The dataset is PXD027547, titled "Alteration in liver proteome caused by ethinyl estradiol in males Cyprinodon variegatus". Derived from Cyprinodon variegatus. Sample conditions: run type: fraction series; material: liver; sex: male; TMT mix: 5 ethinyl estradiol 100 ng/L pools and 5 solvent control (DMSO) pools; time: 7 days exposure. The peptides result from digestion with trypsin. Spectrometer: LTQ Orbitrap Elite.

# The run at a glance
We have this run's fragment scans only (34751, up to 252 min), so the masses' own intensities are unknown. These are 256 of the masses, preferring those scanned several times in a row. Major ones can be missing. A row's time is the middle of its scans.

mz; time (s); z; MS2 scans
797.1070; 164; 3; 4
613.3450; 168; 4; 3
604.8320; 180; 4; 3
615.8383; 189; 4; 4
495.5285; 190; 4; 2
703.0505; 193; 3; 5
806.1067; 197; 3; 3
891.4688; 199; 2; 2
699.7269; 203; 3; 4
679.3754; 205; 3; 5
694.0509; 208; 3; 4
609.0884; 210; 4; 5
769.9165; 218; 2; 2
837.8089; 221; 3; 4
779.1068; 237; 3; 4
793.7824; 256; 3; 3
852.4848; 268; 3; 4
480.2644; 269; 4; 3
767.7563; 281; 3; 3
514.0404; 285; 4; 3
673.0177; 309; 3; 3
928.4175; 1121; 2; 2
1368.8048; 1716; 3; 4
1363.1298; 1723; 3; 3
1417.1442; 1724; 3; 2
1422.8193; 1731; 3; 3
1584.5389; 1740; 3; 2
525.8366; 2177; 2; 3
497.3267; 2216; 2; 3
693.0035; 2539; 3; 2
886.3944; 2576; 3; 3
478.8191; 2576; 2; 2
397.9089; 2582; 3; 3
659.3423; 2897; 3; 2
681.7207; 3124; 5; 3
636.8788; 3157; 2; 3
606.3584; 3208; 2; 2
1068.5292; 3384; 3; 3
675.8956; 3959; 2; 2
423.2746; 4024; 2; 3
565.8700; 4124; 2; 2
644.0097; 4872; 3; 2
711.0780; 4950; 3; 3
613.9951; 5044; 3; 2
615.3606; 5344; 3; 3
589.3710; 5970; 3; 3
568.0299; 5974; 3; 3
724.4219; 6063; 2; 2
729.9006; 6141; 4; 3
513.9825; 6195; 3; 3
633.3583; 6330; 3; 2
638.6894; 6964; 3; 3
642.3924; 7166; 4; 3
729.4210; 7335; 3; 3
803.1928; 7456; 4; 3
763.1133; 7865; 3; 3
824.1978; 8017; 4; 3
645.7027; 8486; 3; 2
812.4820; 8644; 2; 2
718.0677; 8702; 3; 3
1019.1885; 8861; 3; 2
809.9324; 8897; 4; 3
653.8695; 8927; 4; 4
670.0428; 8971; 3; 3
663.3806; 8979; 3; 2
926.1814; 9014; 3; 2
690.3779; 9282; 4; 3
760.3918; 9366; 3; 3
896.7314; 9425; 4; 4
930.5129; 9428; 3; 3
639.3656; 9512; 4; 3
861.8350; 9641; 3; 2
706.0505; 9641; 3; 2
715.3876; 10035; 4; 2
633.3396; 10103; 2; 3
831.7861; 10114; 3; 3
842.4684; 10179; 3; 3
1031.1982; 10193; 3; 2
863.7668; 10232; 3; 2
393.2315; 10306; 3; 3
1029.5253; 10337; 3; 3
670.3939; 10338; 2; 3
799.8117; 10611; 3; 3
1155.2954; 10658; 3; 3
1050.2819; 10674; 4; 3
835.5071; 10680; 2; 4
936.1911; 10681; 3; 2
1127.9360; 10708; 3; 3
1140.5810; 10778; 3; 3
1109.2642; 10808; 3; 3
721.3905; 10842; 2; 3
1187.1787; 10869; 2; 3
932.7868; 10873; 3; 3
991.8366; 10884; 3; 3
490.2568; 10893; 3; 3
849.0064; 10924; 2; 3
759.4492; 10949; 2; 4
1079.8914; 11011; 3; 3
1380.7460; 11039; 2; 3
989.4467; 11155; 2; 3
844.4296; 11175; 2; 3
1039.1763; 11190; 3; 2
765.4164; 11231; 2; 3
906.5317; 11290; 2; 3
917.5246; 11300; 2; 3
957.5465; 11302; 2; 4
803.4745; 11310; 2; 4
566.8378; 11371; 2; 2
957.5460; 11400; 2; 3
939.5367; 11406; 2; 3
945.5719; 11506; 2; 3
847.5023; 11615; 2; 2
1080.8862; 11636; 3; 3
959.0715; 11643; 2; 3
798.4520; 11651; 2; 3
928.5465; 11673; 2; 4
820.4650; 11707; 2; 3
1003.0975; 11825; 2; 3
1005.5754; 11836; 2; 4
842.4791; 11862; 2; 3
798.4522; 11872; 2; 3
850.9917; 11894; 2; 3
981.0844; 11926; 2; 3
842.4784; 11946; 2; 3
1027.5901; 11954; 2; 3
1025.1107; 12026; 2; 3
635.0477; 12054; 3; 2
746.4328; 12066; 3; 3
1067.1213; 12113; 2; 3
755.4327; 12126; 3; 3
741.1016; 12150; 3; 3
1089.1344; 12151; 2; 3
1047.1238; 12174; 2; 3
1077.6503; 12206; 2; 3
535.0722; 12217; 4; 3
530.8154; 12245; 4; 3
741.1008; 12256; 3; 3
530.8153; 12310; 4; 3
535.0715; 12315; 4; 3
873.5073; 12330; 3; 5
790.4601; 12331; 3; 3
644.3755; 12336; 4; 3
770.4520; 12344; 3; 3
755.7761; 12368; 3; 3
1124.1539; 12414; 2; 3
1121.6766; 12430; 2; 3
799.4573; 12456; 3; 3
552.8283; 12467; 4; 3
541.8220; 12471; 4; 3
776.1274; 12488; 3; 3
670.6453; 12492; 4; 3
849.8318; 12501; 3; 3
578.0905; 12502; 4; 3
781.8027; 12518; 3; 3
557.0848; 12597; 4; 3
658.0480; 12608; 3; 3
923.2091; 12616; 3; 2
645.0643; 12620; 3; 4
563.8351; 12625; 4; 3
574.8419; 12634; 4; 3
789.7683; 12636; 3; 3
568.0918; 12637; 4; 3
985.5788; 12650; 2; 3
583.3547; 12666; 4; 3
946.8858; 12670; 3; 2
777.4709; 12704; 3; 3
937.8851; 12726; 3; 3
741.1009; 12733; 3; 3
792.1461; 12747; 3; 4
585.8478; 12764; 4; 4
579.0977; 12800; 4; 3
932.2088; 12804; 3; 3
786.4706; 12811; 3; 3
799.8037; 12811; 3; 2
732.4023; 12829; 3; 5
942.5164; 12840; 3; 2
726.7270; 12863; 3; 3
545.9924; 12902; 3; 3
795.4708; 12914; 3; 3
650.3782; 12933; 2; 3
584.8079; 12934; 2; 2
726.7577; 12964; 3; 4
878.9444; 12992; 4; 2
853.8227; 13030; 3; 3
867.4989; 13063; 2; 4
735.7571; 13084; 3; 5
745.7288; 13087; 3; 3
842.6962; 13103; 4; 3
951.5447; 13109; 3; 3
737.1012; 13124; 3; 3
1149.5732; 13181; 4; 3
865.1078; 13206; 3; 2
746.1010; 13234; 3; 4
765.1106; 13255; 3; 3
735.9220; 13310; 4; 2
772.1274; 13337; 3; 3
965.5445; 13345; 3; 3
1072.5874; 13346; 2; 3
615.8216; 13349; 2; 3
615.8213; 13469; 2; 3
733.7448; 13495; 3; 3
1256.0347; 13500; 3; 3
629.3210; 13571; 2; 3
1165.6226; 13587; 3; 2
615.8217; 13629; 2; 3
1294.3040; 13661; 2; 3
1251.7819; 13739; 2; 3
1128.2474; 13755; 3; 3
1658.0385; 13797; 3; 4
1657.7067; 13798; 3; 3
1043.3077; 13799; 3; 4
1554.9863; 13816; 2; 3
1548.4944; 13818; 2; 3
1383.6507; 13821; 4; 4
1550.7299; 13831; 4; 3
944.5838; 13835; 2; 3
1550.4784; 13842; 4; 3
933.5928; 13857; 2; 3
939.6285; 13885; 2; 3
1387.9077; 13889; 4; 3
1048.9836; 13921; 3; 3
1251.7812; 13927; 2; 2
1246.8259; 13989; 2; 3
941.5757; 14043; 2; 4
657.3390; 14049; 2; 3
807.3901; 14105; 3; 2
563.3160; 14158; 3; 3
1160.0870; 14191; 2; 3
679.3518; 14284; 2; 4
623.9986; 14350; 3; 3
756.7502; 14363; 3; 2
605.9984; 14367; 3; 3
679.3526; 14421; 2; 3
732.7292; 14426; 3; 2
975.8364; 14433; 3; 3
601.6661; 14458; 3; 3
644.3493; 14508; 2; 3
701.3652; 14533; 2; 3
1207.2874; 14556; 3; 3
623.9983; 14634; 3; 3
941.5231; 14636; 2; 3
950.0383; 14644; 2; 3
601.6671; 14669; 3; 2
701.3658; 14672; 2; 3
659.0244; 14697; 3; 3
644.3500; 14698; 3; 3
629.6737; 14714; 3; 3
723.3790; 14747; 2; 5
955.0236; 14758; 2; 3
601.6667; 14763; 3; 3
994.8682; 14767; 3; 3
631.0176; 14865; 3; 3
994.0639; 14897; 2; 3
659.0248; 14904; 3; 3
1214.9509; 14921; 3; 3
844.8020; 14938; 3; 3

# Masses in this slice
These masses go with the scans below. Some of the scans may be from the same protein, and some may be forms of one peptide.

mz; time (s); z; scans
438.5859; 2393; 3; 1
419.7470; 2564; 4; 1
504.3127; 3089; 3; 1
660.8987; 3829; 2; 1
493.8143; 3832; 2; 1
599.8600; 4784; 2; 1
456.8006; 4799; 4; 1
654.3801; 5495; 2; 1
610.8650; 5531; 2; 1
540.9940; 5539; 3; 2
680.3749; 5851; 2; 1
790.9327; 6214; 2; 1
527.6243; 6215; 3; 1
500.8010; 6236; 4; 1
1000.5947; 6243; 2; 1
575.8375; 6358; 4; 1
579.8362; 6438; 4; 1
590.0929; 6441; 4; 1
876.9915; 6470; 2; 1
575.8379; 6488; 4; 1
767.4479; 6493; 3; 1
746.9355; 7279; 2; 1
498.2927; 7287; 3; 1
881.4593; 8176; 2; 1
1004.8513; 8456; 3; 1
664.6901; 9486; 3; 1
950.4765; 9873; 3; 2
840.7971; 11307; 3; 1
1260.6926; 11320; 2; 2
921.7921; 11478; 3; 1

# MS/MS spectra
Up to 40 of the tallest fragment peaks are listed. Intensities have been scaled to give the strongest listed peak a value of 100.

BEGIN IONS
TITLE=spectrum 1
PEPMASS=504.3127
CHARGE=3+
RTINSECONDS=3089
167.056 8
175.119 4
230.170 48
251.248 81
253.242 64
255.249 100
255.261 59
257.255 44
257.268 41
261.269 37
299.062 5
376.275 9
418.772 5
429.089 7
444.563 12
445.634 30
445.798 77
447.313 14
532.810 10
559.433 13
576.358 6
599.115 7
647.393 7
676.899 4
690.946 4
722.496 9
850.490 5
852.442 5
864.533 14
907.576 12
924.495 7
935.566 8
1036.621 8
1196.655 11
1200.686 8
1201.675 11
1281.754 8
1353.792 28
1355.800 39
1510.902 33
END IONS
Best candidate: (tmt)-K(tmt)YNAEAK(tmt) (confidence 85%)
Source protein: Catalase (A0A3Q2EEA2)
Annotated peaks: intact tag 230.170; b3 864.533; y2 447.313; a1 559.433; a4 907.576; b5++ 532.810; y1 376.275; a2 722.496; b4 935.566; y6 924.495; y4 647.393; y3 576.358

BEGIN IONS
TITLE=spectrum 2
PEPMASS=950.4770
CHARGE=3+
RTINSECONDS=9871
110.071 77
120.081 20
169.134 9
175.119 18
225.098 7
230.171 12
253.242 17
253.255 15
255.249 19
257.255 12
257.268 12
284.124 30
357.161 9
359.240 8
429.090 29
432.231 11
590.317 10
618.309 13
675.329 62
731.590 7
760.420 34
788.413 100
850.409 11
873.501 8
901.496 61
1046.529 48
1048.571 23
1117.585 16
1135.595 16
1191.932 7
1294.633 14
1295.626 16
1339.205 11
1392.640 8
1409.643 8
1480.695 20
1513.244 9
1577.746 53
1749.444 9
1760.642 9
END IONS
Best candidate: (tmt)-DSWGILFSHPADFTPVC(cam)TTELAR (confidence 99%)
Source protein: Peroxiredoxin-6 (A0A3Q2E494)
Annotated peaks: b5 788.413; imm(H) 110.071; b4 675.329; b6 901.496; y14 1577.746; y9 1046.529; a5 760.420; internal PAD 284.124; b7 1048.571; y13 1480.695; imm(F) 120.081; y1 175.119; b8-H2O 1117.585; b8 1135.595; y11 13C 1295.626; y11 1294.633; b3 618.309; intact tag 230.171; y7 850.409; b2 432.231; a3 590.317; internal PVC(cam) 357.161; a6 873.501; y12-NH3 1392.640; y3 359.240; internal SH 225.098

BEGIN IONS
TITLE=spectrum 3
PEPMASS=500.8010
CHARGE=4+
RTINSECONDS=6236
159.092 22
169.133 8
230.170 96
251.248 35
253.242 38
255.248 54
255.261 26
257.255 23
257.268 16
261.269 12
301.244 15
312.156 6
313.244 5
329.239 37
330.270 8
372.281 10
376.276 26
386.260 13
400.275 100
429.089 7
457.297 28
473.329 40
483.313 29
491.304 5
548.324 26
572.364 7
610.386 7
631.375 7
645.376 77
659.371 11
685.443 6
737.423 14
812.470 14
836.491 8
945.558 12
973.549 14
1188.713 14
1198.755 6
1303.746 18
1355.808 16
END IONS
Best candidate: (tmt)-VATPVDWK(tmt)PGDK(tmt) (confidence 99%)
Source protein: Peroxiredoxin-6 (A0A3Q2E494)
Annotated peaks: b2 400.275; intact tag 230.170; y4 645.376; a3 473.329; b1 329.239; b3-H2O 483.313; y1 376.276; y3 548.324; imm(W) 159.092; y7 1303.746; b8 1355.808; a1 301.244; b6 812.470; y6 1188.713; internal DWK(tmt) 659.371; a2 372.281; internal PVD 312.156; y2 491.304

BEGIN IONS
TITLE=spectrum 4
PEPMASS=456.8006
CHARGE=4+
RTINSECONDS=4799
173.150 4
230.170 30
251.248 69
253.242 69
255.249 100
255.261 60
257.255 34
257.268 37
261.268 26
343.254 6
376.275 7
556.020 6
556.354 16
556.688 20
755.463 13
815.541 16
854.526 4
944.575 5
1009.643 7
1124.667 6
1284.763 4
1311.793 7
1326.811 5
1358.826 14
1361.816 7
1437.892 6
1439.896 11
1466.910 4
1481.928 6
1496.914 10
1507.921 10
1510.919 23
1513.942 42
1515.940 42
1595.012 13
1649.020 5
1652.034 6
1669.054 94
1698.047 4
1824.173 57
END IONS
Best candidate: (tmt)-LK(tmt)DEFK(tmt)K(tmt) (confidence 90%)
Source protein: Peroxiredoxin-6 (A0A3Q2E494)
Annotated peaks: p 1824.173; intact tag 230.170; b3 815.541; y4 1009.643; y1 376.275; y6 1481.928; b1 343.254; y5 1124.667; b4 944.575

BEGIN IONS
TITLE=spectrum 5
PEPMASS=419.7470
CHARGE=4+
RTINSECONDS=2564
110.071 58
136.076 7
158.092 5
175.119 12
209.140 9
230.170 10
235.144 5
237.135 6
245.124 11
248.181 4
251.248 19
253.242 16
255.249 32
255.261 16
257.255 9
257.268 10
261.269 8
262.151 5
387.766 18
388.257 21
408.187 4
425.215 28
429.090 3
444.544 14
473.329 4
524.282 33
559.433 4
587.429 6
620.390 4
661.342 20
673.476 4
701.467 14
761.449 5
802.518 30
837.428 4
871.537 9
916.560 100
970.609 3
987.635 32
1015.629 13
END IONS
Best candidate: (tmt)-K(tmt)NTNVHVYSR (confidence 99%)
Source protein: Catalase (A0A3Q2EEA2)
Annotated peaks: b4 916.560; imm(H) 110.071; y4 524.282; a5 987.635; b3 802.518; y3 425.215; y5 661.342; b2 701.467; b5 1015.629; y1 175.119; y2-NH3 245.124; intact tag 230.170; internal VH-CO 209.140; imm(Y) 136.076; b1 587.429; internal VH 237.135; y2 262.151; y1-NH3 158.092; y3-NH3 408.187; a1 559.433; a2 673.476

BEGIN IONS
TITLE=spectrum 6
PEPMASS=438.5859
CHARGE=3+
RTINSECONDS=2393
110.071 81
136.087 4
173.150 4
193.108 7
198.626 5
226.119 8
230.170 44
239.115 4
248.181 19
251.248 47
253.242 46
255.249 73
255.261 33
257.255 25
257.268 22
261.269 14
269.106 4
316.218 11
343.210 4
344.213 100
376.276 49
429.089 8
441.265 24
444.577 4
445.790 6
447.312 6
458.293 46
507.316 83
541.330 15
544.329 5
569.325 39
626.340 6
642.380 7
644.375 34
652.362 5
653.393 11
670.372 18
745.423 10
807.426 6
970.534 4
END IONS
Best candidate: (tmt)-NPQTHMK(tmt) (confidence 99%)
Source protein: Catalase (A0A3Q2EEA2)
Annotated peaks: b1 344.213; y2 507.316; imm(H) 110.071; y1 376.276; intact tag 230.170; b3 569.325; y3 644.375; b2 441.265; b4 670.372; a3 541.330; a1 316.218; y4 745.423; internal PQ 226.119; a4 642.380; b5 807.426; b4-H2O 652.362; y6 970.534; internal TH 239.115; internal HM 269.106

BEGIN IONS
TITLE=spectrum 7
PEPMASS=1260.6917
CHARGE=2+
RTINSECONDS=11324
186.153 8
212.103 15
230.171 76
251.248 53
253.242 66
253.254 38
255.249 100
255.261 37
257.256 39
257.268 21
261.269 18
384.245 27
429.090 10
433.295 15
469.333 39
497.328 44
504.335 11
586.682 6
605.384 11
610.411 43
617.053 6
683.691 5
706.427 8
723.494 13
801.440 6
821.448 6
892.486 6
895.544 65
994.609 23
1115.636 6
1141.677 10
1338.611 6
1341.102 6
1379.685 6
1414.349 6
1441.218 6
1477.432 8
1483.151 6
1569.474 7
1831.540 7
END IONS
Best candidate: (tmt)-PGILLGDVFPNFEADTTAGK(tmt) (confidence 99%)
Source protein: Peroxiredoxin-6 (A0A3Q2E494)
Annotated peaks: intact tag 230.171; b7 895.544; b3 497.328; b4 610.411; a3 469.333; b2 384.245; b8 994.609; y2 433.295; b5 723.494; y3 504.335; y4 605.384; b9 1141.677; y5 706.427; y11 1379.685; y7 892.486; y6 821.448

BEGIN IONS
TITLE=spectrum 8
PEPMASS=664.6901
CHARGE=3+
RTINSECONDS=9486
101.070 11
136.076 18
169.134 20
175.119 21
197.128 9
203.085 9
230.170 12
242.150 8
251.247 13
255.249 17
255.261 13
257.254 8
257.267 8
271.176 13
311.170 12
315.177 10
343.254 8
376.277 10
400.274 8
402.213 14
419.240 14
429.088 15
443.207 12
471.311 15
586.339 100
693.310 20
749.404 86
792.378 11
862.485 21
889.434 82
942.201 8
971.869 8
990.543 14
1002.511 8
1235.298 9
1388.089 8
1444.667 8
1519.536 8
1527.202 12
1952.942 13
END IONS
Best candidate: (tmt)-LGAN(deam)YLQIPVNC(cam)PFR (confidence 99%)
Source protein: Catalase (A0A3Q2EEA2)
Annotated peaks: b4 586.339; b5 749.404; y7 889.434; y1 175.119; b6 862.485; y5 693.310; internal PV-CO 169.134; imm(Y) 136.076; b3 471.311; b7 990.543; y3-NH3 402.213; y3 419.240; intact tag 230.170; internal PVN 311.170; imm(Q) 101.070; y6 792.378; internal PV 197.128; y8 1002.511; b1 343.254; b2 400.274; internal LQ 242.150

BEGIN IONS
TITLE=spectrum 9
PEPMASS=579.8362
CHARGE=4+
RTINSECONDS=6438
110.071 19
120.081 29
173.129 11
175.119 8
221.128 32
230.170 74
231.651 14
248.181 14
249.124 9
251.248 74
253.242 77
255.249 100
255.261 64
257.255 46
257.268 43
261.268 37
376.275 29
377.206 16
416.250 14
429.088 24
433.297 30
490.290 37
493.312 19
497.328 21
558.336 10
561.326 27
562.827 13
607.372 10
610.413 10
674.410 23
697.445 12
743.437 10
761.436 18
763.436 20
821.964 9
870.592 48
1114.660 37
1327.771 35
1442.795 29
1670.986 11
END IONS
Best candidate: (tmt)-M(ox)IALSIDNVEDHK(tmt)K(tmt) (confidence 99%)
Source protein: Peroxiredoxin-6 (A0A3Q2E494)
Annotated peaks: intact tag 230.170; y3 870.592; y5 1114.660; b2 490.290; y7 1327.771; y1 376.275; y8 1442.795; b3 561.326; b4 674.410; b3-CH4SO 497.328; imm(H) 110.071; y4++ 493.312; b5 761.436; b1 377.206; b5-CH4SO 697.445; y6++ 607.372; b4-CH4SO 610.413; b5-H2O 743.437; y10++ 821.964

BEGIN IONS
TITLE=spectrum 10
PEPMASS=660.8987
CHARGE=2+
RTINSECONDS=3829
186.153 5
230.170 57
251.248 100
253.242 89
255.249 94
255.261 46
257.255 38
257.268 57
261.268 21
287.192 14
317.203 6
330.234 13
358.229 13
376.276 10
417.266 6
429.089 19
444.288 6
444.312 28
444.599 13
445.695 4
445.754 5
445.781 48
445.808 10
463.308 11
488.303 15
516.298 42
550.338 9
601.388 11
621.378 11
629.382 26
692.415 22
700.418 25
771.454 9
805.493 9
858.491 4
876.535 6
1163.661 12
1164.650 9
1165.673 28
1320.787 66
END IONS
Best candidate: (tmt)-GASAIAASSK(tmt) (confidence 99%)
Source protein: Catalase (A0A3Q2EEA2)
Annotated peaks: p 1320.787; intact tag 230.170; b4 516.298; b5 629.382; b6 700.418; y5 692.415; a4 488.303; b1 287.192; b2 358.229; a2 330.234; y4 621.378; a5 601.388; y2 463.308; y1 376.276; b7 771.454; y6 805.493; y3 550.338; y7 876.535; a3 417.266; b8 858.491

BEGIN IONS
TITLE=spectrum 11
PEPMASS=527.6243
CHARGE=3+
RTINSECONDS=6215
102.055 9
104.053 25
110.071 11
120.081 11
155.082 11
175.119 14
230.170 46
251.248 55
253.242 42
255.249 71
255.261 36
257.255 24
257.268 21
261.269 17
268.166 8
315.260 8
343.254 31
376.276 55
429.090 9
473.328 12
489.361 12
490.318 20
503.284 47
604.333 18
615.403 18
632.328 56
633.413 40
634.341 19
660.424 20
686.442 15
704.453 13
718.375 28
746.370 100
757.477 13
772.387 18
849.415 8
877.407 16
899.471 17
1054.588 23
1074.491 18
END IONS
Best candidate: (tmt)-LC(cam)ENMAGSLK(tmt) (confidence 99%)
Source protein: Catalase (A0A3Q2EEA2)
Annotated peaks: b4 746.370; b3 632.328; y1 376.276; b2 503.284; intact tag 230.170; y4 633.413; b1 343.254; a4 718.375; imm(M) 104.053; a3 604.333; b8-H2O 1074.491; y4-H2O 615.403; b5 877.407; y5-H2O 686.442; y5 704.453; y2 489.361; imm(E) 102.055; a1 315.260; a5 849.415

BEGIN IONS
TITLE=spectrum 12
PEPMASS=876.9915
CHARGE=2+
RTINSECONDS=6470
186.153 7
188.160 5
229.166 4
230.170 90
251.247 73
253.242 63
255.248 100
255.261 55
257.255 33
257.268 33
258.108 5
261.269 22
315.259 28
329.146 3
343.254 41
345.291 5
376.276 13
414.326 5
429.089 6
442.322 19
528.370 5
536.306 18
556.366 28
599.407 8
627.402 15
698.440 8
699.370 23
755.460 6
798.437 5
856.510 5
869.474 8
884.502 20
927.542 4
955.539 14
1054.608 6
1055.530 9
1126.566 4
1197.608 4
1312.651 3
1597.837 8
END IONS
Best candidate: (tmt)-LVNAAGEAVYC(cam)K(tmt) (confidence 99%)
Source protein: Catalase (A0A3Q2EEA2)
Annotated peaks: intact tag 230.170; b1 343.254; a1 315.259; b3 556.366; y3 699.370; b7 884.502; b2 442.322; y2 536.306; b4 627.402; b8 955.539; y1 376.276; y7 1055.530; y5 869.474; a4 599.407; b5 698.440; b9 1054.608; b6 755.460; a2 414.326; y4 798.437; a7 856.510; internal AGE 258.108; a3 528.370; y8 1126.566; a8 927.542; y9 1197.608; internal AAGE 329.146

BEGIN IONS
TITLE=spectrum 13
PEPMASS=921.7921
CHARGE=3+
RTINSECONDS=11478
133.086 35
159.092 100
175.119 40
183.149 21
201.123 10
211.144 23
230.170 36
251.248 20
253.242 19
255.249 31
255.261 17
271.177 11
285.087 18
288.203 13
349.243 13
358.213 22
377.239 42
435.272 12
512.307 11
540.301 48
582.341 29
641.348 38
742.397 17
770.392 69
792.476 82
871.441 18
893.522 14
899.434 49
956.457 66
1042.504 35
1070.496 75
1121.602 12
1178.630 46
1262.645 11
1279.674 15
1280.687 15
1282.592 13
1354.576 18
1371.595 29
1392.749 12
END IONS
Best candidate: (tmt)-FYTEEGNWDLTGNNTPIFFIR (confidence 99%)
Source protein: Catalase (A0A3Q2EEA2)
Annotated peaks: imm(W) 159.092; y6 792.476; b7 1070.496; b4 770.392; b6 956.457; b5 899.434; b2 540.301; y10 1178.630; b1 377.239; y1 175.119; b3 641.348; intact tag 230.170; a7 1042.504; y4 582.341; b9 1371.595; internal PI 211.144; internal PIF 358.213; internal PI-CO 183.149; a5 871.441; b9-NH3 1354.576; a4 742.397; y11 13C 1280.687; y11 1279.674; y7 893.522; a1 349.243; y2 288.203; y3 435.272; y12 1392.749; y9 1121.602; a2 512.307; y11-NH3 1262.645; y2-NH3 271.177

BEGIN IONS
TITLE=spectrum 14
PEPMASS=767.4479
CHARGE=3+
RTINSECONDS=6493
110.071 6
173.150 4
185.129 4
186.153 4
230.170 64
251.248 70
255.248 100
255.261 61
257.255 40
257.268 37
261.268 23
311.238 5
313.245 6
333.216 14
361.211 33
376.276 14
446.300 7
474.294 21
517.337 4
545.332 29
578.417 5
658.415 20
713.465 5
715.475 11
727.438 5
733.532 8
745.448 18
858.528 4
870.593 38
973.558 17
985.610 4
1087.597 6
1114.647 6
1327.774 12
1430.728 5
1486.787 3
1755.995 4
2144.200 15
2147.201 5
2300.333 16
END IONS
Against scan 9, the neutral mass is about 15.99 Da lighter. The peaks in common include that scan's y1, y3 and y7. Moved by the same mass: scan 9's b1 to 361.211, b2 to 474.294, b3 to 545.332, b4 to 658.415, b5 to 745.448.
Best candidate: (tmt)-MIALSIDNVEDHK(tmt)K(tmt) (confidence 99%)
Source protein: Peroxiredoxin-6 (A0A3Q2E494)
Annotated peaks: intact tag 230.170; y3 870.593; b1 361.211; b3 545.332; b2 474.294; b4 658.415; b5 745.448; b7 973.558; p 2300.333; y1 376.276; a1 333.216; y7 1327.774; y2 733.532; a2 446.300; b8 1087.597; imm(H) 110.071; b5-H2O 727.438; b11 1430.728; y4 985.610; y11 1755.995; a3 517.337; b6 858.528

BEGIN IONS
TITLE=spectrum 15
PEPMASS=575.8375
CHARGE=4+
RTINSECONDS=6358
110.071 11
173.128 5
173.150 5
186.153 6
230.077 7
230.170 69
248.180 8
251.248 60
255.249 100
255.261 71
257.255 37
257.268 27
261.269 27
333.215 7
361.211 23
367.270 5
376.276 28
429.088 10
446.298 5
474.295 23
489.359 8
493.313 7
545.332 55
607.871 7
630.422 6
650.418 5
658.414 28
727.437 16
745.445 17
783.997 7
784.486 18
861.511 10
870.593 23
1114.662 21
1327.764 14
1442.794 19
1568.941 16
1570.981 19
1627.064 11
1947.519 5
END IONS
The same neutral mass as scan 14, at another charge, but 2 min earlier. Shared peaks include that scan's b1, b2, b3, b4, b5, y1, y3 and y7.
Best candidate: (tmt)-MIALSIDNVEDHK(tmt)K(tmt) (confidence 99%)
Source protein: Peroxiredoxin-6 (A0A3Q2E494)
Annotated peaks: intact tag 230.170; b3 545.332; y1 376.276; b4 658.414; b1 361.211; b2 474.295; y3 870.593; y5 1114.662; y8 1442.794; b5 745.445; b5-H2O 727.437; y7 1327.764; imm(H) 110.071; y4++ 493.313; a1 333.215; a4 630.422; a2 446.298; y2++ 367.270

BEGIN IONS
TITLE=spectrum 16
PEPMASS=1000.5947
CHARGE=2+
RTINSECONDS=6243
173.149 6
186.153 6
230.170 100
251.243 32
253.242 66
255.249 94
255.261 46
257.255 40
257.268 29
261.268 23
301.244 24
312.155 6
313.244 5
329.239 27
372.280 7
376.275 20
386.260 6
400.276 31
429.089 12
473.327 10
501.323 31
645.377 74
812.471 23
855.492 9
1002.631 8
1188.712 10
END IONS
The same neutral mass as scan 3, in a different charge state and at about the same time. Shared peaks include scan 3's b1, b2, b6, y1, y4 and y6.
Best candidate: (tmt)-VATPVDWK(tmt)PGDK(tmt) (confidence 99%)
Source protein: Peroxiredoxin-6 (A0A3Q2E494)
Annotated peaks: intact tag 230.170; y4 645.377; b2 400.276; b3 501.323; b1 329.239; a1 301.244; b6 812.471; y1 376.275; a3 473.327; y6 1188.712; internal PVDWK(tmt) 855.492; y5 1002.631; a2 372.280; internal PVD 312.155

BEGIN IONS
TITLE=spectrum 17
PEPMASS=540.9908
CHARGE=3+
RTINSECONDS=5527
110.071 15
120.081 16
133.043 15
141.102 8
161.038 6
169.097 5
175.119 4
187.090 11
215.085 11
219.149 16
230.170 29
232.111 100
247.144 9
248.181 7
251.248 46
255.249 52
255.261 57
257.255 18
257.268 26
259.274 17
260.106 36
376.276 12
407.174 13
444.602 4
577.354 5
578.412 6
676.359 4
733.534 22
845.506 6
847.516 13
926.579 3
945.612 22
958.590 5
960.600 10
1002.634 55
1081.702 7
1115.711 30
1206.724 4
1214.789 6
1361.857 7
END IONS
Best candidate: C(cam)VFVIGPDK(tmt)K(tmt) (confidence 99%)
Source protein: Peroxiredoxin-6 (A0A3Q2E494)
Annotated peaks: a2 232.111; y5 1002.634; b2 260.106; y6 1115.711; intact tag 230.170; y4 945.612; y2 733.534; imm(F) 120.081; internal VF-CO 219.149; a1 133.043; b3 407.174; y1 376.276; internal VF 247.144; y8 1361.857; y7 1214.789

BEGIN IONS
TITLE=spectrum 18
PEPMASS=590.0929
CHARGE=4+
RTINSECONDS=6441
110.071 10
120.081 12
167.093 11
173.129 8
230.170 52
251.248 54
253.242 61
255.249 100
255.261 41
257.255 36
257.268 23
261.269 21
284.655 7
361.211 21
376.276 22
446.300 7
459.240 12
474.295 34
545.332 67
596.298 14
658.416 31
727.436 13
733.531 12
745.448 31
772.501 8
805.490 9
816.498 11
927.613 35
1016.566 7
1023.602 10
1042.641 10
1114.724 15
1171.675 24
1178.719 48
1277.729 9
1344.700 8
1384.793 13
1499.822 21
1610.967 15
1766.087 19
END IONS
Relative to scan 14, this peptide measures about 57.02 Da heavier. Shared peaks include that scan's b1, b2, b3, b4, b5, y1 and y2. Moved by the same mass: that scan's y3 to 927.613, y4 to 1042.641, y7 to 1384.793.
Best candidate: (tmt)-MIALSIDNVEDH(cam)K(tmt)K(tmt) (confidence 75%)
Source protein: Peroxiredoxin-6 (A0A3Q2E494), if the peptide is right
Annotated peaks: b3 545.332; intact tag 230.170; y3 927.613; b2 474.295; b4 658.416; b5 745.448; y5 1171.675; y1 376.276; b1 361.211; y8 1499.822; b5-H2O 727.436; y7 1384.793; y2 733.531; y4 1042.641; imm(H) 110.071; a2 446.300

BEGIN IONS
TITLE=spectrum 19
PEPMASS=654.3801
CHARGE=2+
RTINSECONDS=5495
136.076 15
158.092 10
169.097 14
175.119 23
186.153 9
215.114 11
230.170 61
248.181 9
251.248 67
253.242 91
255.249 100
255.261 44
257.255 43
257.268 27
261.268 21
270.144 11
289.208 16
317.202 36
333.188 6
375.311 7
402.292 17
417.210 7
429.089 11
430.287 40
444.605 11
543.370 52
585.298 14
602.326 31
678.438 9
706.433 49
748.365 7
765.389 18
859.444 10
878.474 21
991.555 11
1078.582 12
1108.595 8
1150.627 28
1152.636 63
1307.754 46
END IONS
Best candidate: (tmt)-SILYPATTGR (confidence 95%)
Source protein: Peroxiredoxin-6 (A0A3Q2E494)
Annotated peaks: intact tag 230.170; b3 543.370; b4 706.433; p 1307.754; b2 430.287; b1 317.202; y6 602.326; y1 175.119; y8 878.474; y7 765.389; a2 402.292; a1 289.208; imm(Y) 136.076; y6-NH3 585.298; internal PAT 270.144; y2-NH3 215.114; y9 991.555; y1-NH3 158.092; a4 678.438; y7-NH3 748.365; y4-NH3 417.210; y3 333.188

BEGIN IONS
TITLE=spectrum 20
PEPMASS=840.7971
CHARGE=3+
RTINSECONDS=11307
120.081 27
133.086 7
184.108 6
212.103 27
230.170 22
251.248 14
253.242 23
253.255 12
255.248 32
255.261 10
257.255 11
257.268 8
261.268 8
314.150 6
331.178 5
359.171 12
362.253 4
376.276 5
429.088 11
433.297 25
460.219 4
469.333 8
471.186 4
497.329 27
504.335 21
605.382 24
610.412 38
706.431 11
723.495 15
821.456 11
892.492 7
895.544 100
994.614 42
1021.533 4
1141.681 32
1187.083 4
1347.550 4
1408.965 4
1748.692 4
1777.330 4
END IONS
Same neutral mass as scan 7, at another charge and at about the same time. The peaks in common include that scan's b8, b9, y2, y3, y4, y5, y6 and y7.
Best candidate: (tmt)-PGILLGDVFPNFEADTTAGK(tmt) (confidence 99%)
Source protein: Peroxiredoxin-6 (A0A3Q2E494)
Annotated peaks: b7 895.544; b8 994.614; b4 610.412; b9 1141.681; imm(F) 120.081; b3 497.329; internal PN 212.103; y2 433.297; y4 605.382; intact tag 230.170; y3 504.335; b5 723.495; internal FPN 359.171; y6 821.456; y5 706.431; a3 469.333; y7 892.492; internal PN-CO 184.108; y1 376.276; y8 1021.533

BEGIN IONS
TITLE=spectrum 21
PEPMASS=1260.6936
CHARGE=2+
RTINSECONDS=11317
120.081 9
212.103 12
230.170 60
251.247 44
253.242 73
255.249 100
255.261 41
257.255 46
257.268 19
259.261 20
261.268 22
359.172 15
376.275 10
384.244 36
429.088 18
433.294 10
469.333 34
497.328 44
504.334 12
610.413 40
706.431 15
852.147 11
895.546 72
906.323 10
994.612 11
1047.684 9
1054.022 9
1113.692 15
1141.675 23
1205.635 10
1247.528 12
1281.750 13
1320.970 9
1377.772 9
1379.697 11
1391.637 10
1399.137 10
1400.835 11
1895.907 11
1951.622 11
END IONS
The same neutral mass as scan 20, at another charge and at about the same time. Recurring here: that scan's b4, b7, b8, b9, y1, y2, y3 and y5.
Best candidate: (tmt)-PGILLGDVFPNFEADTTAGK(tmt) (confidence 99%)
Source protein: Peroxiredoxin-6 (A0A3Q2E494)
Annotated peaks: b7 895.546; intact tag 230.170; b3 497.328; b4 610.413; b2 384.244; a3 469.333; b9 1141.675; internal FPN 359.172; a9 1113.692; y5 706.431; y3 504.334; b8 994.612; y11 1379.697; y2 433.294; y1 376.275; imm(F) 120.081

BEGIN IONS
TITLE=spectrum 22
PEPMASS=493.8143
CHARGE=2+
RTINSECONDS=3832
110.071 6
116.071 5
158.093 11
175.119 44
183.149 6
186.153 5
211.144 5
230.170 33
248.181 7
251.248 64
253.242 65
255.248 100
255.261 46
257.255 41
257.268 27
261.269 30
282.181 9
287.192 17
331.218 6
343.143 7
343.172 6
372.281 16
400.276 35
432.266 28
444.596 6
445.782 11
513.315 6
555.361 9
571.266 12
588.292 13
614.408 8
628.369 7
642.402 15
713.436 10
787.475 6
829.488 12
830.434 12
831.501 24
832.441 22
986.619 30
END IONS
Best candidate: (tmt)-TTPIAVR (confidence 90%)
Source protein: Catalase (A0A3Q2EEA2)
Annotated peaks: y1 175.119; intact tag 230.170; p 986.619; b2 432.266; b4 642.402; y1-NH3 158.093; b5 713.436; y5 555.361; a4 614.408; b1 331.218

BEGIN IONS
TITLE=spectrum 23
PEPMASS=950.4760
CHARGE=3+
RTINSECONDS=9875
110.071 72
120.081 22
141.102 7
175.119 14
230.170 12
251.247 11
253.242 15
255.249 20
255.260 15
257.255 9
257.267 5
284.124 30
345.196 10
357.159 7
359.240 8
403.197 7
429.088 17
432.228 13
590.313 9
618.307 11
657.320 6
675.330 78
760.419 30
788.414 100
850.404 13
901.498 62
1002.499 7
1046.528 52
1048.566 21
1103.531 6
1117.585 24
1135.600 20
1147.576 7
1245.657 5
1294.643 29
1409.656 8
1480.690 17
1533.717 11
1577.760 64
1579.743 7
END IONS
The same precursor as scan 2 and at about the same time. Shared peaks include that scan's b8, y1, y3, y7, y9, y11, y13 and y14.
Best candidate: (tmt)-DSWGILFSHPADFTPVC(cam)TTELAR (confidence 99%)
Source protein: Peroxiredoxin-6 (A0A3Q2E494)
Annotated peaks: b5 788.414; b4 675.330; imm(H) 110.071; y14 1577.760; b6 901.498; y9 1046.528; internal PAD 284.124; a5 760.419; y11 1294.643; b8-H2O 1117.585; imm(F) 120.081; b7 1048.566; b8 1135.600; y13 1480.690; y1 175.119; y7 850.404; b2 432.228; intact tag 230.170; b3 618.307; b1 345.196; a3 590.313; y12 1409.656; y3 359.240; internal PVC(cam) 357.159; y10 1147.576; b4-H2O 657.320

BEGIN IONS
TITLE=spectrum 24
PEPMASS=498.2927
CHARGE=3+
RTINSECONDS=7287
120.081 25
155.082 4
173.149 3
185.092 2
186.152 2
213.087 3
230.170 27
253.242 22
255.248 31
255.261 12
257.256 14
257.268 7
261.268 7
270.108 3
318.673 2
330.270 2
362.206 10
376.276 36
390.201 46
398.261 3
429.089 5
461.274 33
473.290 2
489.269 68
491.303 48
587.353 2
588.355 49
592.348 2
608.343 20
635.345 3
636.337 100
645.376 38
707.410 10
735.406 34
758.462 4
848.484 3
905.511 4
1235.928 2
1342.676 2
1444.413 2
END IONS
Best candidate: (tmt)-C(cam)VFVIGPDK(tmt) (confidence 99%)
Source protein: Peroxiredoxin-6 (A0A3Q2E494)
Annotated peaks: b3 636.337; b2 489.269; y3 588.355; y2 491.303; b1 390.201; y4 645.376; y1 376.276; b4 735.406; a2 461.274; intact tag 230.170; imm(F) 120.081; a3 608.343; a1 362.206; a4 707.410; internal GP 155.082; y5 758.462; b6 905.511; b5 848.484; internal GPD 270.108; internal PD 213.087; y2-H2O 473.290; internal PD-CO 185.092

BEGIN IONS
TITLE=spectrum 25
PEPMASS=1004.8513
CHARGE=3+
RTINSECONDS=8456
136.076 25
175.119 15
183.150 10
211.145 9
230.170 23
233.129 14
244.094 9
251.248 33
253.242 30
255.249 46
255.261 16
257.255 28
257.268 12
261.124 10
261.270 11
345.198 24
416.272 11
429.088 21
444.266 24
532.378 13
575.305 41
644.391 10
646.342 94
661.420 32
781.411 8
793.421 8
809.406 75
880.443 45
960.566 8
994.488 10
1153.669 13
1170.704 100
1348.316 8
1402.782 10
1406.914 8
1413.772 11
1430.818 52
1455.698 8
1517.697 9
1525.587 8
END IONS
Best candidate: (tmt)-DVMAYANEGDSSLPYPIIADEK(tmt)R (confidence 99%)
Source protein: Peroxiredoxin-6 (A0A3Q2E494)
Annotated peaks: y8 1170.704; b4 646.342; b5 809.406; y10 1430.818; b6 880.443; b3 575.305; y3 661.420; imm(Y) 136.076; b2 444.266; b1 345.198; intact tag 230.170; y1 175.119; internal PY-CO 233.129; y8-NH3 1153.669; y2 532.378; a2 416.272; internal LP-CO 183.150; b7 994.488; internal PY 261.124; y3-NH3 644.391; internal NE 244.094; internal LP 211.145; a5 781.411; y6 960.566

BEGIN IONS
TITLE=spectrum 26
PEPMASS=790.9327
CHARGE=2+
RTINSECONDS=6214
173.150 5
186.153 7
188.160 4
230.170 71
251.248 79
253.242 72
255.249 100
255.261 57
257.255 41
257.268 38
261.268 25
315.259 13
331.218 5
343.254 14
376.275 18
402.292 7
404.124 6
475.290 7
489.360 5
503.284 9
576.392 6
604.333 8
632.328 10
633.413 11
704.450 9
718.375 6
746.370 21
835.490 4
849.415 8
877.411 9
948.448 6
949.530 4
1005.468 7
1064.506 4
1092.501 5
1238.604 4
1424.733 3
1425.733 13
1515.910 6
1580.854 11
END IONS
Same neutral mass as scan 11, at another charge and at about the same time. Shared peaks include that scan's b2, b3, b4, b5, y1, y2, y4 and y5.
Best candidate: (tmt)-LC(cam)ENMAGSLK(tmt) (confidence 99%)
Source protein: Catalase (A0A3Q2EEA2)
Annotated peaks: intact tag 230.170; b4 746.370; y1 376.275; b1 343.254; a1 315.259; y4 633.413; p 1580.854; b3 632.328; y5 704.450; b5 877.411; b2 503.284; a3 604.333; a5 849.415; b7 1005.468; a2 475.290; y3 576.392; a4 718.375; internal C(cam)EN 404.124; b6 948.448; y2 489.360; b8 1092.501; a8 1064.506; y6 835.490; y9 1238.604; y7 949.530

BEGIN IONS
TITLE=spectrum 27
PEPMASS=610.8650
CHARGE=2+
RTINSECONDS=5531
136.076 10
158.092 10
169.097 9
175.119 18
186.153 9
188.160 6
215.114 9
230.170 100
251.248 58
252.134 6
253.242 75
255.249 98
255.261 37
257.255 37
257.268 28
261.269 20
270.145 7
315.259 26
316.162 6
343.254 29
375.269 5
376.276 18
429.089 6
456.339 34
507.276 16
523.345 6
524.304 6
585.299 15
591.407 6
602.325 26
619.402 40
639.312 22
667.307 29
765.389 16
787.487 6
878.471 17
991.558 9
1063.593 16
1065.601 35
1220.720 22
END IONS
Relative to scan 19, this peptide measures about 87.03 Da lighter. Shared peaks include scan 19's y1, y6, y7 and y8. Shifted by that mass: scan 19's b2 to 343.254 (b1 here), b3 to 456.339 (b2 here), b4 to 619.402 (b3 here).
Best candidate: (tmt)-ILYPATTGR (confidence 95%)
Source protein: Peroxiredoxin-6 (A0A3Q2E494)
Annotated peaks: intact tag 230.170; b3 619.402; b2 456.339; b1 343.254; a1 315.259; y6 602.325; p 1220.720; y1 175.119; y8 878.471; y7 765.389; y6-NH3 585.299; y1-NH3 158.092; imm(Y) 136.076; y2-NH3 215.114; internal PAT 270.145; a3 591.407; y3-NH3 316.162; internal PAT-H2O 252.134; b5 787.487

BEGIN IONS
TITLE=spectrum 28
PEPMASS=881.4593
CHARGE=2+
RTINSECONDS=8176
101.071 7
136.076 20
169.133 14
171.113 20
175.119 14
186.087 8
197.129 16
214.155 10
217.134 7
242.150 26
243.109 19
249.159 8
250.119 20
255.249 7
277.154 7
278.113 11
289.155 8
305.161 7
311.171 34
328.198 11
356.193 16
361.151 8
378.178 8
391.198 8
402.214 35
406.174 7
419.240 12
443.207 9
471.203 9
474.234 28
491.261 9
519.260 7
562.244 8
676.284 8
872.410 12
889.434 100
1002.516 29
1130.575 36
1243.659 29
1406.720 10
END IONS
Compared with scan 8, this peptide measures about 230.14 Da lighter. Shared peaks include that scan's y1, y3, y7 and y8. Moved by the same mass: scan 8's b4 to 356.193, b5 to 519.260.
Best candidate: LGANYLQIPVNC(cam)PFR (confidence 99%)
Source protein: Catalase (A0A3Q2EEA2)
Annotated peaks: y7 889.434; y9 1130.575; y3-NH3 402.214; internal PVN 311.171; y10 1243.659; y8 1002.516; b3 242.150; b2 171.113; internal NY-CO 250.119; imm(Y) 136.076; internal GAN 243.109; b4 356.193; internal PV 197.129; internal PV-CO 169.133; y1 175.119; y7-NH3 872.410; y3 419.240; internal NY 278.113; a4 328.198; a3 214.155; y11 1406.720; a5 491.261; internal PVNC(cam) 471.203; y5-NH3 676.284; y4-NH3 562.244; internal AN 186.087; internal YL-CO 249.159; internal NYL 391.198; b5 519.260; imm(Q) 101.071; internal GANY 406.174; y2-NH3 305.161; internal YL 277.154

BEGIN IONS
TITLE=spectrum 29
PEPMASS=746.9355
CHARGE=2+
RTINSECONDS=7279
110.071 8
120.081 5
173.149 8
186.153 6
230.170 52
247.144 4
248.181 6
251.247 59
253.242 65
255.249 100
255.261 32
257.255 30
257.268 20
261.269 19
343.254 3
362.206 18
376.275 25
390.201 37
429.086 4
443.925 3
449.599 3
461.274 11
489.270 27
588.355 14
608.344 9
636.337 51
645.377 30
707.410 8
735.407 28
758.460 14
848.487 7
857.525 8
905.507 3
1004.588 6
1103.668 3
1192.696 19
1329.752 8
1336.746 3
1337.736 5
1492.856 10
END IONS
Same neutral mass as scan 24, at another charge and at about the same time. Shared peaks include that scan's b3, b4, b5, b6, y1, y3, y4 and y5.
Best candidate: (tmt)-C(cam)VFVIGPDK(tmt) (confidence 99%)
Source protein: Peroxiredoxin-6 (A0A3Q2E494)
Annotated peaks: intact tag 230.170; b3 636.337; b1 390.201; y4 645.377; b4 735.407; b2 489.270; y1 376.275; a1 362.206; y3 588.355; y5 758.460; a2 461.274; p 1492.856; a3 608.344; a4 707.410; y6 857.525; b5 848.487; y7 1004.588; imm(F) 120.081; b6 905.507; y8 1103.668

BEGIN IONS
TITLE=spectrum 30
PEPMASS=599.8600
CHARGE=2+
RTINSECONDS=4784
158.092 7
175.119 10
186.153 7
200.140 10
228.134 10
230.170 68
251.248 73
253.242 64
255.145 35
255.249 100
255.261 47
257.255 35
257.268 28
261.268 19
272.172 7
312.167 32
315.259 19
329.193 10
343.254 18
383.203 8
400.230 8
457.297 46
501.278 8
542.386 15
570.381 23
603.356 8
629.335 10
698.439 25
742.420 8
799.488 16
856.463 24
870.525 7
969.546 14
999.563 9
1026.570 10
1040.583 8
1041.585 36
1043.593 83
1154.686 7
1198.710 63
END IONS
Best candidate: (tmt)-LNIQTAGPR (confidence 99%)
Source protein: Catalase (A0A3Q2EEA2)
Annotated peaks: intact tag 230.170; p 1198.710; b2 457.297; y2-NH3 255.145; y3-NH3 312.167; b4 698.439; y8 856.463; b3 570.381; a1 315.259; b1 343.254; b5 799.488; a3 542.386; y1 175.119; y3 329.193; y6 629.335; y7 742.420; y4 400.230; y4-NH3 383.203; y5 501.278; y1-NH3 158.092; b6 870.525; y2 272.172

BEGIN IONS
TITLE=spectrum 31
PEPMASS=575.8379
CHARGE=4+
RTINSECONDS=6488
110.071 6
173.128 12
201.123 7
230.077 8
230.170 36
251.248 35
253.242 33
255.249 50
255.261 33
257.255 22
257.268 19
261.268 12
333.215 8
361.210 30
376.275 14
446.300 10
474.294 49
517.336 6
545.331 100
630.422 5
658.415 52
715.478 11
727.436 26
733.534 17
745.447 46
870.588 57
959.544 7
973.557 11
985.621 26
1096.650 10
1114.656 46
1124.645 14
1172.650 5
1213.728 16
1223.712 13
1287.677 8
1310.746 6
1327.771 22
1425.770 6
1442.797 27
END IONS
The same neutral mass as scan 14, in a different charge state and at about the same time. Shared peaks include scan 14's b4, b5, b7, y1, y2, y3, y4 and y7.
Best candidate: (tmt)-MIALSIDNVEDHK(tmt)K(tmt) (confidence 99%)
Source protein: Peroxiredoxin-6 (A0A3Q2E494)
Annotated peaks: b3 545.331; y3 870.588; b4 658.415; b2 474.294; b5 745.447; y5 1114.656; intact tag 230.170; b1 361.210; y8 1442.797; b5-H2O 727.436; y4 985.621; y7 1327.771; y2 733.534; y6 1213.728; y1 376.275; internal LS-CO 173.128; b7 973.557; y5-H2O 1096.650; a2 446.300; internal DN 230.077; a1 333.215; internal LS 201.123; a3 517.336; y8-NH3 1425.770; y7-NH3 1310.746; imm(H) 110.071; a4 630.422

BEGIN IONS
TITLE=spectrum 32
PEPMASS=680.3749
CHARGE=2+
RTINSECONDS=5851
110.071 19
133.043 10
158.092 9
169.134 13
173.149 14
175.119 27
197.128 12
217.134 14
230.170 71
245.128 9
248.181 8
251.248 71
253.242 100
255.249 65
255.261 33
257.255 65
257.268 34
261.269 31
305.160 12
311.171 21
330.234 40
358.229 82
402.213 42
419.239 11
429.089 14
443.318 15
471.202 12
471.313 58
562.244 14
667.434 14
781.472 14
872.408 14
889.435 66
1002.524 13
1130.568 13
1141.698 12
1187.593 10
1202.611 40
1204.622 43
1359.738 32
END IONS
Against scan 28, this peptide measures about 402.17 Da lighter. The peaks in common include scan 28's y1, y3, y7 and y8.
Best candidate: (tmt)-QIPVNC(cam)PFR (confidence 99%)
Source protein: Catalase (A0A3Q2EEA2)
Annotated peaks: b1 358.229; intact tag 230.170; y7 889.435; b2 471.313; y3-NH3 402.213; a1 330.234; p 1359.738; y1 175.119; internal PVN 311.171; a2 443.318; y4-NH3 562.244; b4 667.434; y7-NH3 872.408; b5 781.472; y8 1002.524; y2-NH3 305.160; internal PVNC(cam) 471.202; y3 419.239; imm(C(cam)) 133.043; y1-NH3 158.092

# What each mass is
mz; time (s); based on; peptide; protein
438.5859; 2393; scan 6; (tmt)-NPQTHMK(tmt); Catalase (A0A3Q2EEA2)
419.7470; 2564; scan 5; (tmt)-K(tmt)NTNVHVYSR; Catalase (A0A3Q2EEA2)
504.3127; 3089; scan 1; (tmt)-K(tmt)YNAEAK(tmt); Catalase (A0A3Q2EEA2)
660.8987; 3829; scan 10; (tmt)-GASAIAASSK(tmt); Catalase (A0A3Q2EEA2)
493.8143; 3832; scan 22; (tmt)-TTPIAVR; Catalase (A0A3Q2EEA2)
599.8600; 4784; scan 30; (tmt)-LNIQTAGPR; Catalase (A0A3Q2EEA2)
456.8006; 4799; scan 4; (tmt)-LK(tmt)DEFK(tmt)K(tmt); Peroxiredoxin-6 (A0A3Q2E494)
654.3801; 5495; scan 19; (tmt)-SILYPATTGR; Peroxiredoxin-6 (A0A3Q2E494)
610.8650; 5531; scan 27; (tmt)-ILYPATTGR; Peroxiredoxin-6 (A0A3Q2E494)
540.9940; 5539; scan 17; C(cam)VFVIGPDK(tmt)K(tmt); Peroxiredoxin-6 (A0A3Q2E494)
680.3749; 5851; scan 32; (tmt)-QIPVNC(cam)PFR; Catalase (A0A3Q2EEA2)
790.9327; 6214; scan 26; (tmt)-LC(cam)ENMAGSLK(tmt); Catalase (A0A3Q2EEA2)
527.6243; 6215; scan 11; (tmt)-LC(cam)ENMAGSLK(tmt); Catalase (A0A3Q2EEA2)
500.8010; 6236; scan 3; (tmt)-VATPVDWK(tmt)PGDK(tmt); Peroxiredoxin-6 (A0A3Q2E494)
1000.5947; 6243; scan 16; (tmt)-VATPVDWK(tmt)PGDK(tmt); Peroxiredoxin-6 (A0A3Q2E494)
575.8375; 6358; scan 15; (tmt)-MIALSIDNVEDHK(tmt)K(tmt); Peroxiredoxin-6 (A0A3Q2E494)
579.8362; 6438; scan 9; (tmt)-M(ox)IALSIDNVEDHK(tmt)K(tmt); Peroxiredoxin-6 (A0A3Q2E494)
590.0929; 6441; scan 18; (tmt)-MIALSIDNVEDH(cam)K(tmt)K(tmt) (uncertain); Peroxiredoxin-6 (A0A3Q2E494), if the peptide is right
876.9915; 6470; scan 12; (tmt)-LVNAAGEAVYC(cam)K(tmt); Catalase (A0A3Q2EEA2)
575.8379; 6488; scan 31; (tmt)-MIALSIDNVEDHK(tmt)K(tmt); Peroxiredoxin-6 (A0A3Q2E494)
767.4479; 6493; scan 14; (tmt)-MIALSIDNVEDHK(tmt)K(tmt); Peroxiredoxin-6 (A0A3Q2E494)
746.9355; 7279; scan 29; (tmt)-C(cam)VFVIGPDK(tmt); Peroxiredoxin-6 (A0A3Q2E494)
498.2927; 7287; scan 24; (tmt)-C(cam)VFVIGPDK(tmt); Peroxiredoxin-6 (A0A3Q2E494)
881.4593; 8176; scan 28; LGANYLQIPVNC(cam)PFR; Catalase (A0A3Q2EEA2)
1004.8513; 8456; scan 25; (tmt)-DVMAYANEGDSSLPYPIIADEK(tmt)R; Peroxiredoxin-6 (A0A3Q2E494)
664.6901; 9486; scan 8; (tmt)-LGAN(deam)YLQIPVNC(cam)PFR; Catalase (A0A3Q2EEA2)
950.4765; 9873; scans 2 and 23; (tmt)-DSWGILFSHPADFTPVC(cam)TTELAR; Peroxiredoxin-6 (A0A3Q2E494)
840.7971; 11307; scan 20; (tmt)-PGILLGDVFPNFEADTTAGK(tmt); Peroxiredoxin-6 (A0A3Q2E494)
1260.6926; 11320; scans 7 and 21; (tmt)-PGILLGDVFPNFEADTTAGK(tmt); Peroxiredoxin-6 (A0A3Q2E494)
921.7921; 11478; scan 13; (tmt)-FYTEEGNWDLTGNNTPIFFIR; Catalase (A0A3Q2EEA2)

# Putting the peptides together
- Scans 1, 5, 6, 8, 10, 11, 12, 13, 22, 26, 28, 30 and 32: 11 peptides of Catalase (A0A3Q2EEA2). These scans cover residues 39-47, 106-112, 136-156, 171-177, 222-233, 366-380, 459-468, 499-515 and 517-526 of its 527 residues.
- Scans 2, 3, 4, 7, 9, 14, 15, 16, 17, 19, 20, 21, 23, 24, 25, 27, 29 and 31: 10 peptides of Peroxiredoxin-6 (A0A3Q2E494). These scans cover residues 2-21, 30-52, 56-62, 67-80, 84-106, 131-140, 144-153 and 173-184 of its 221 residues. Scan 18 may belong here too.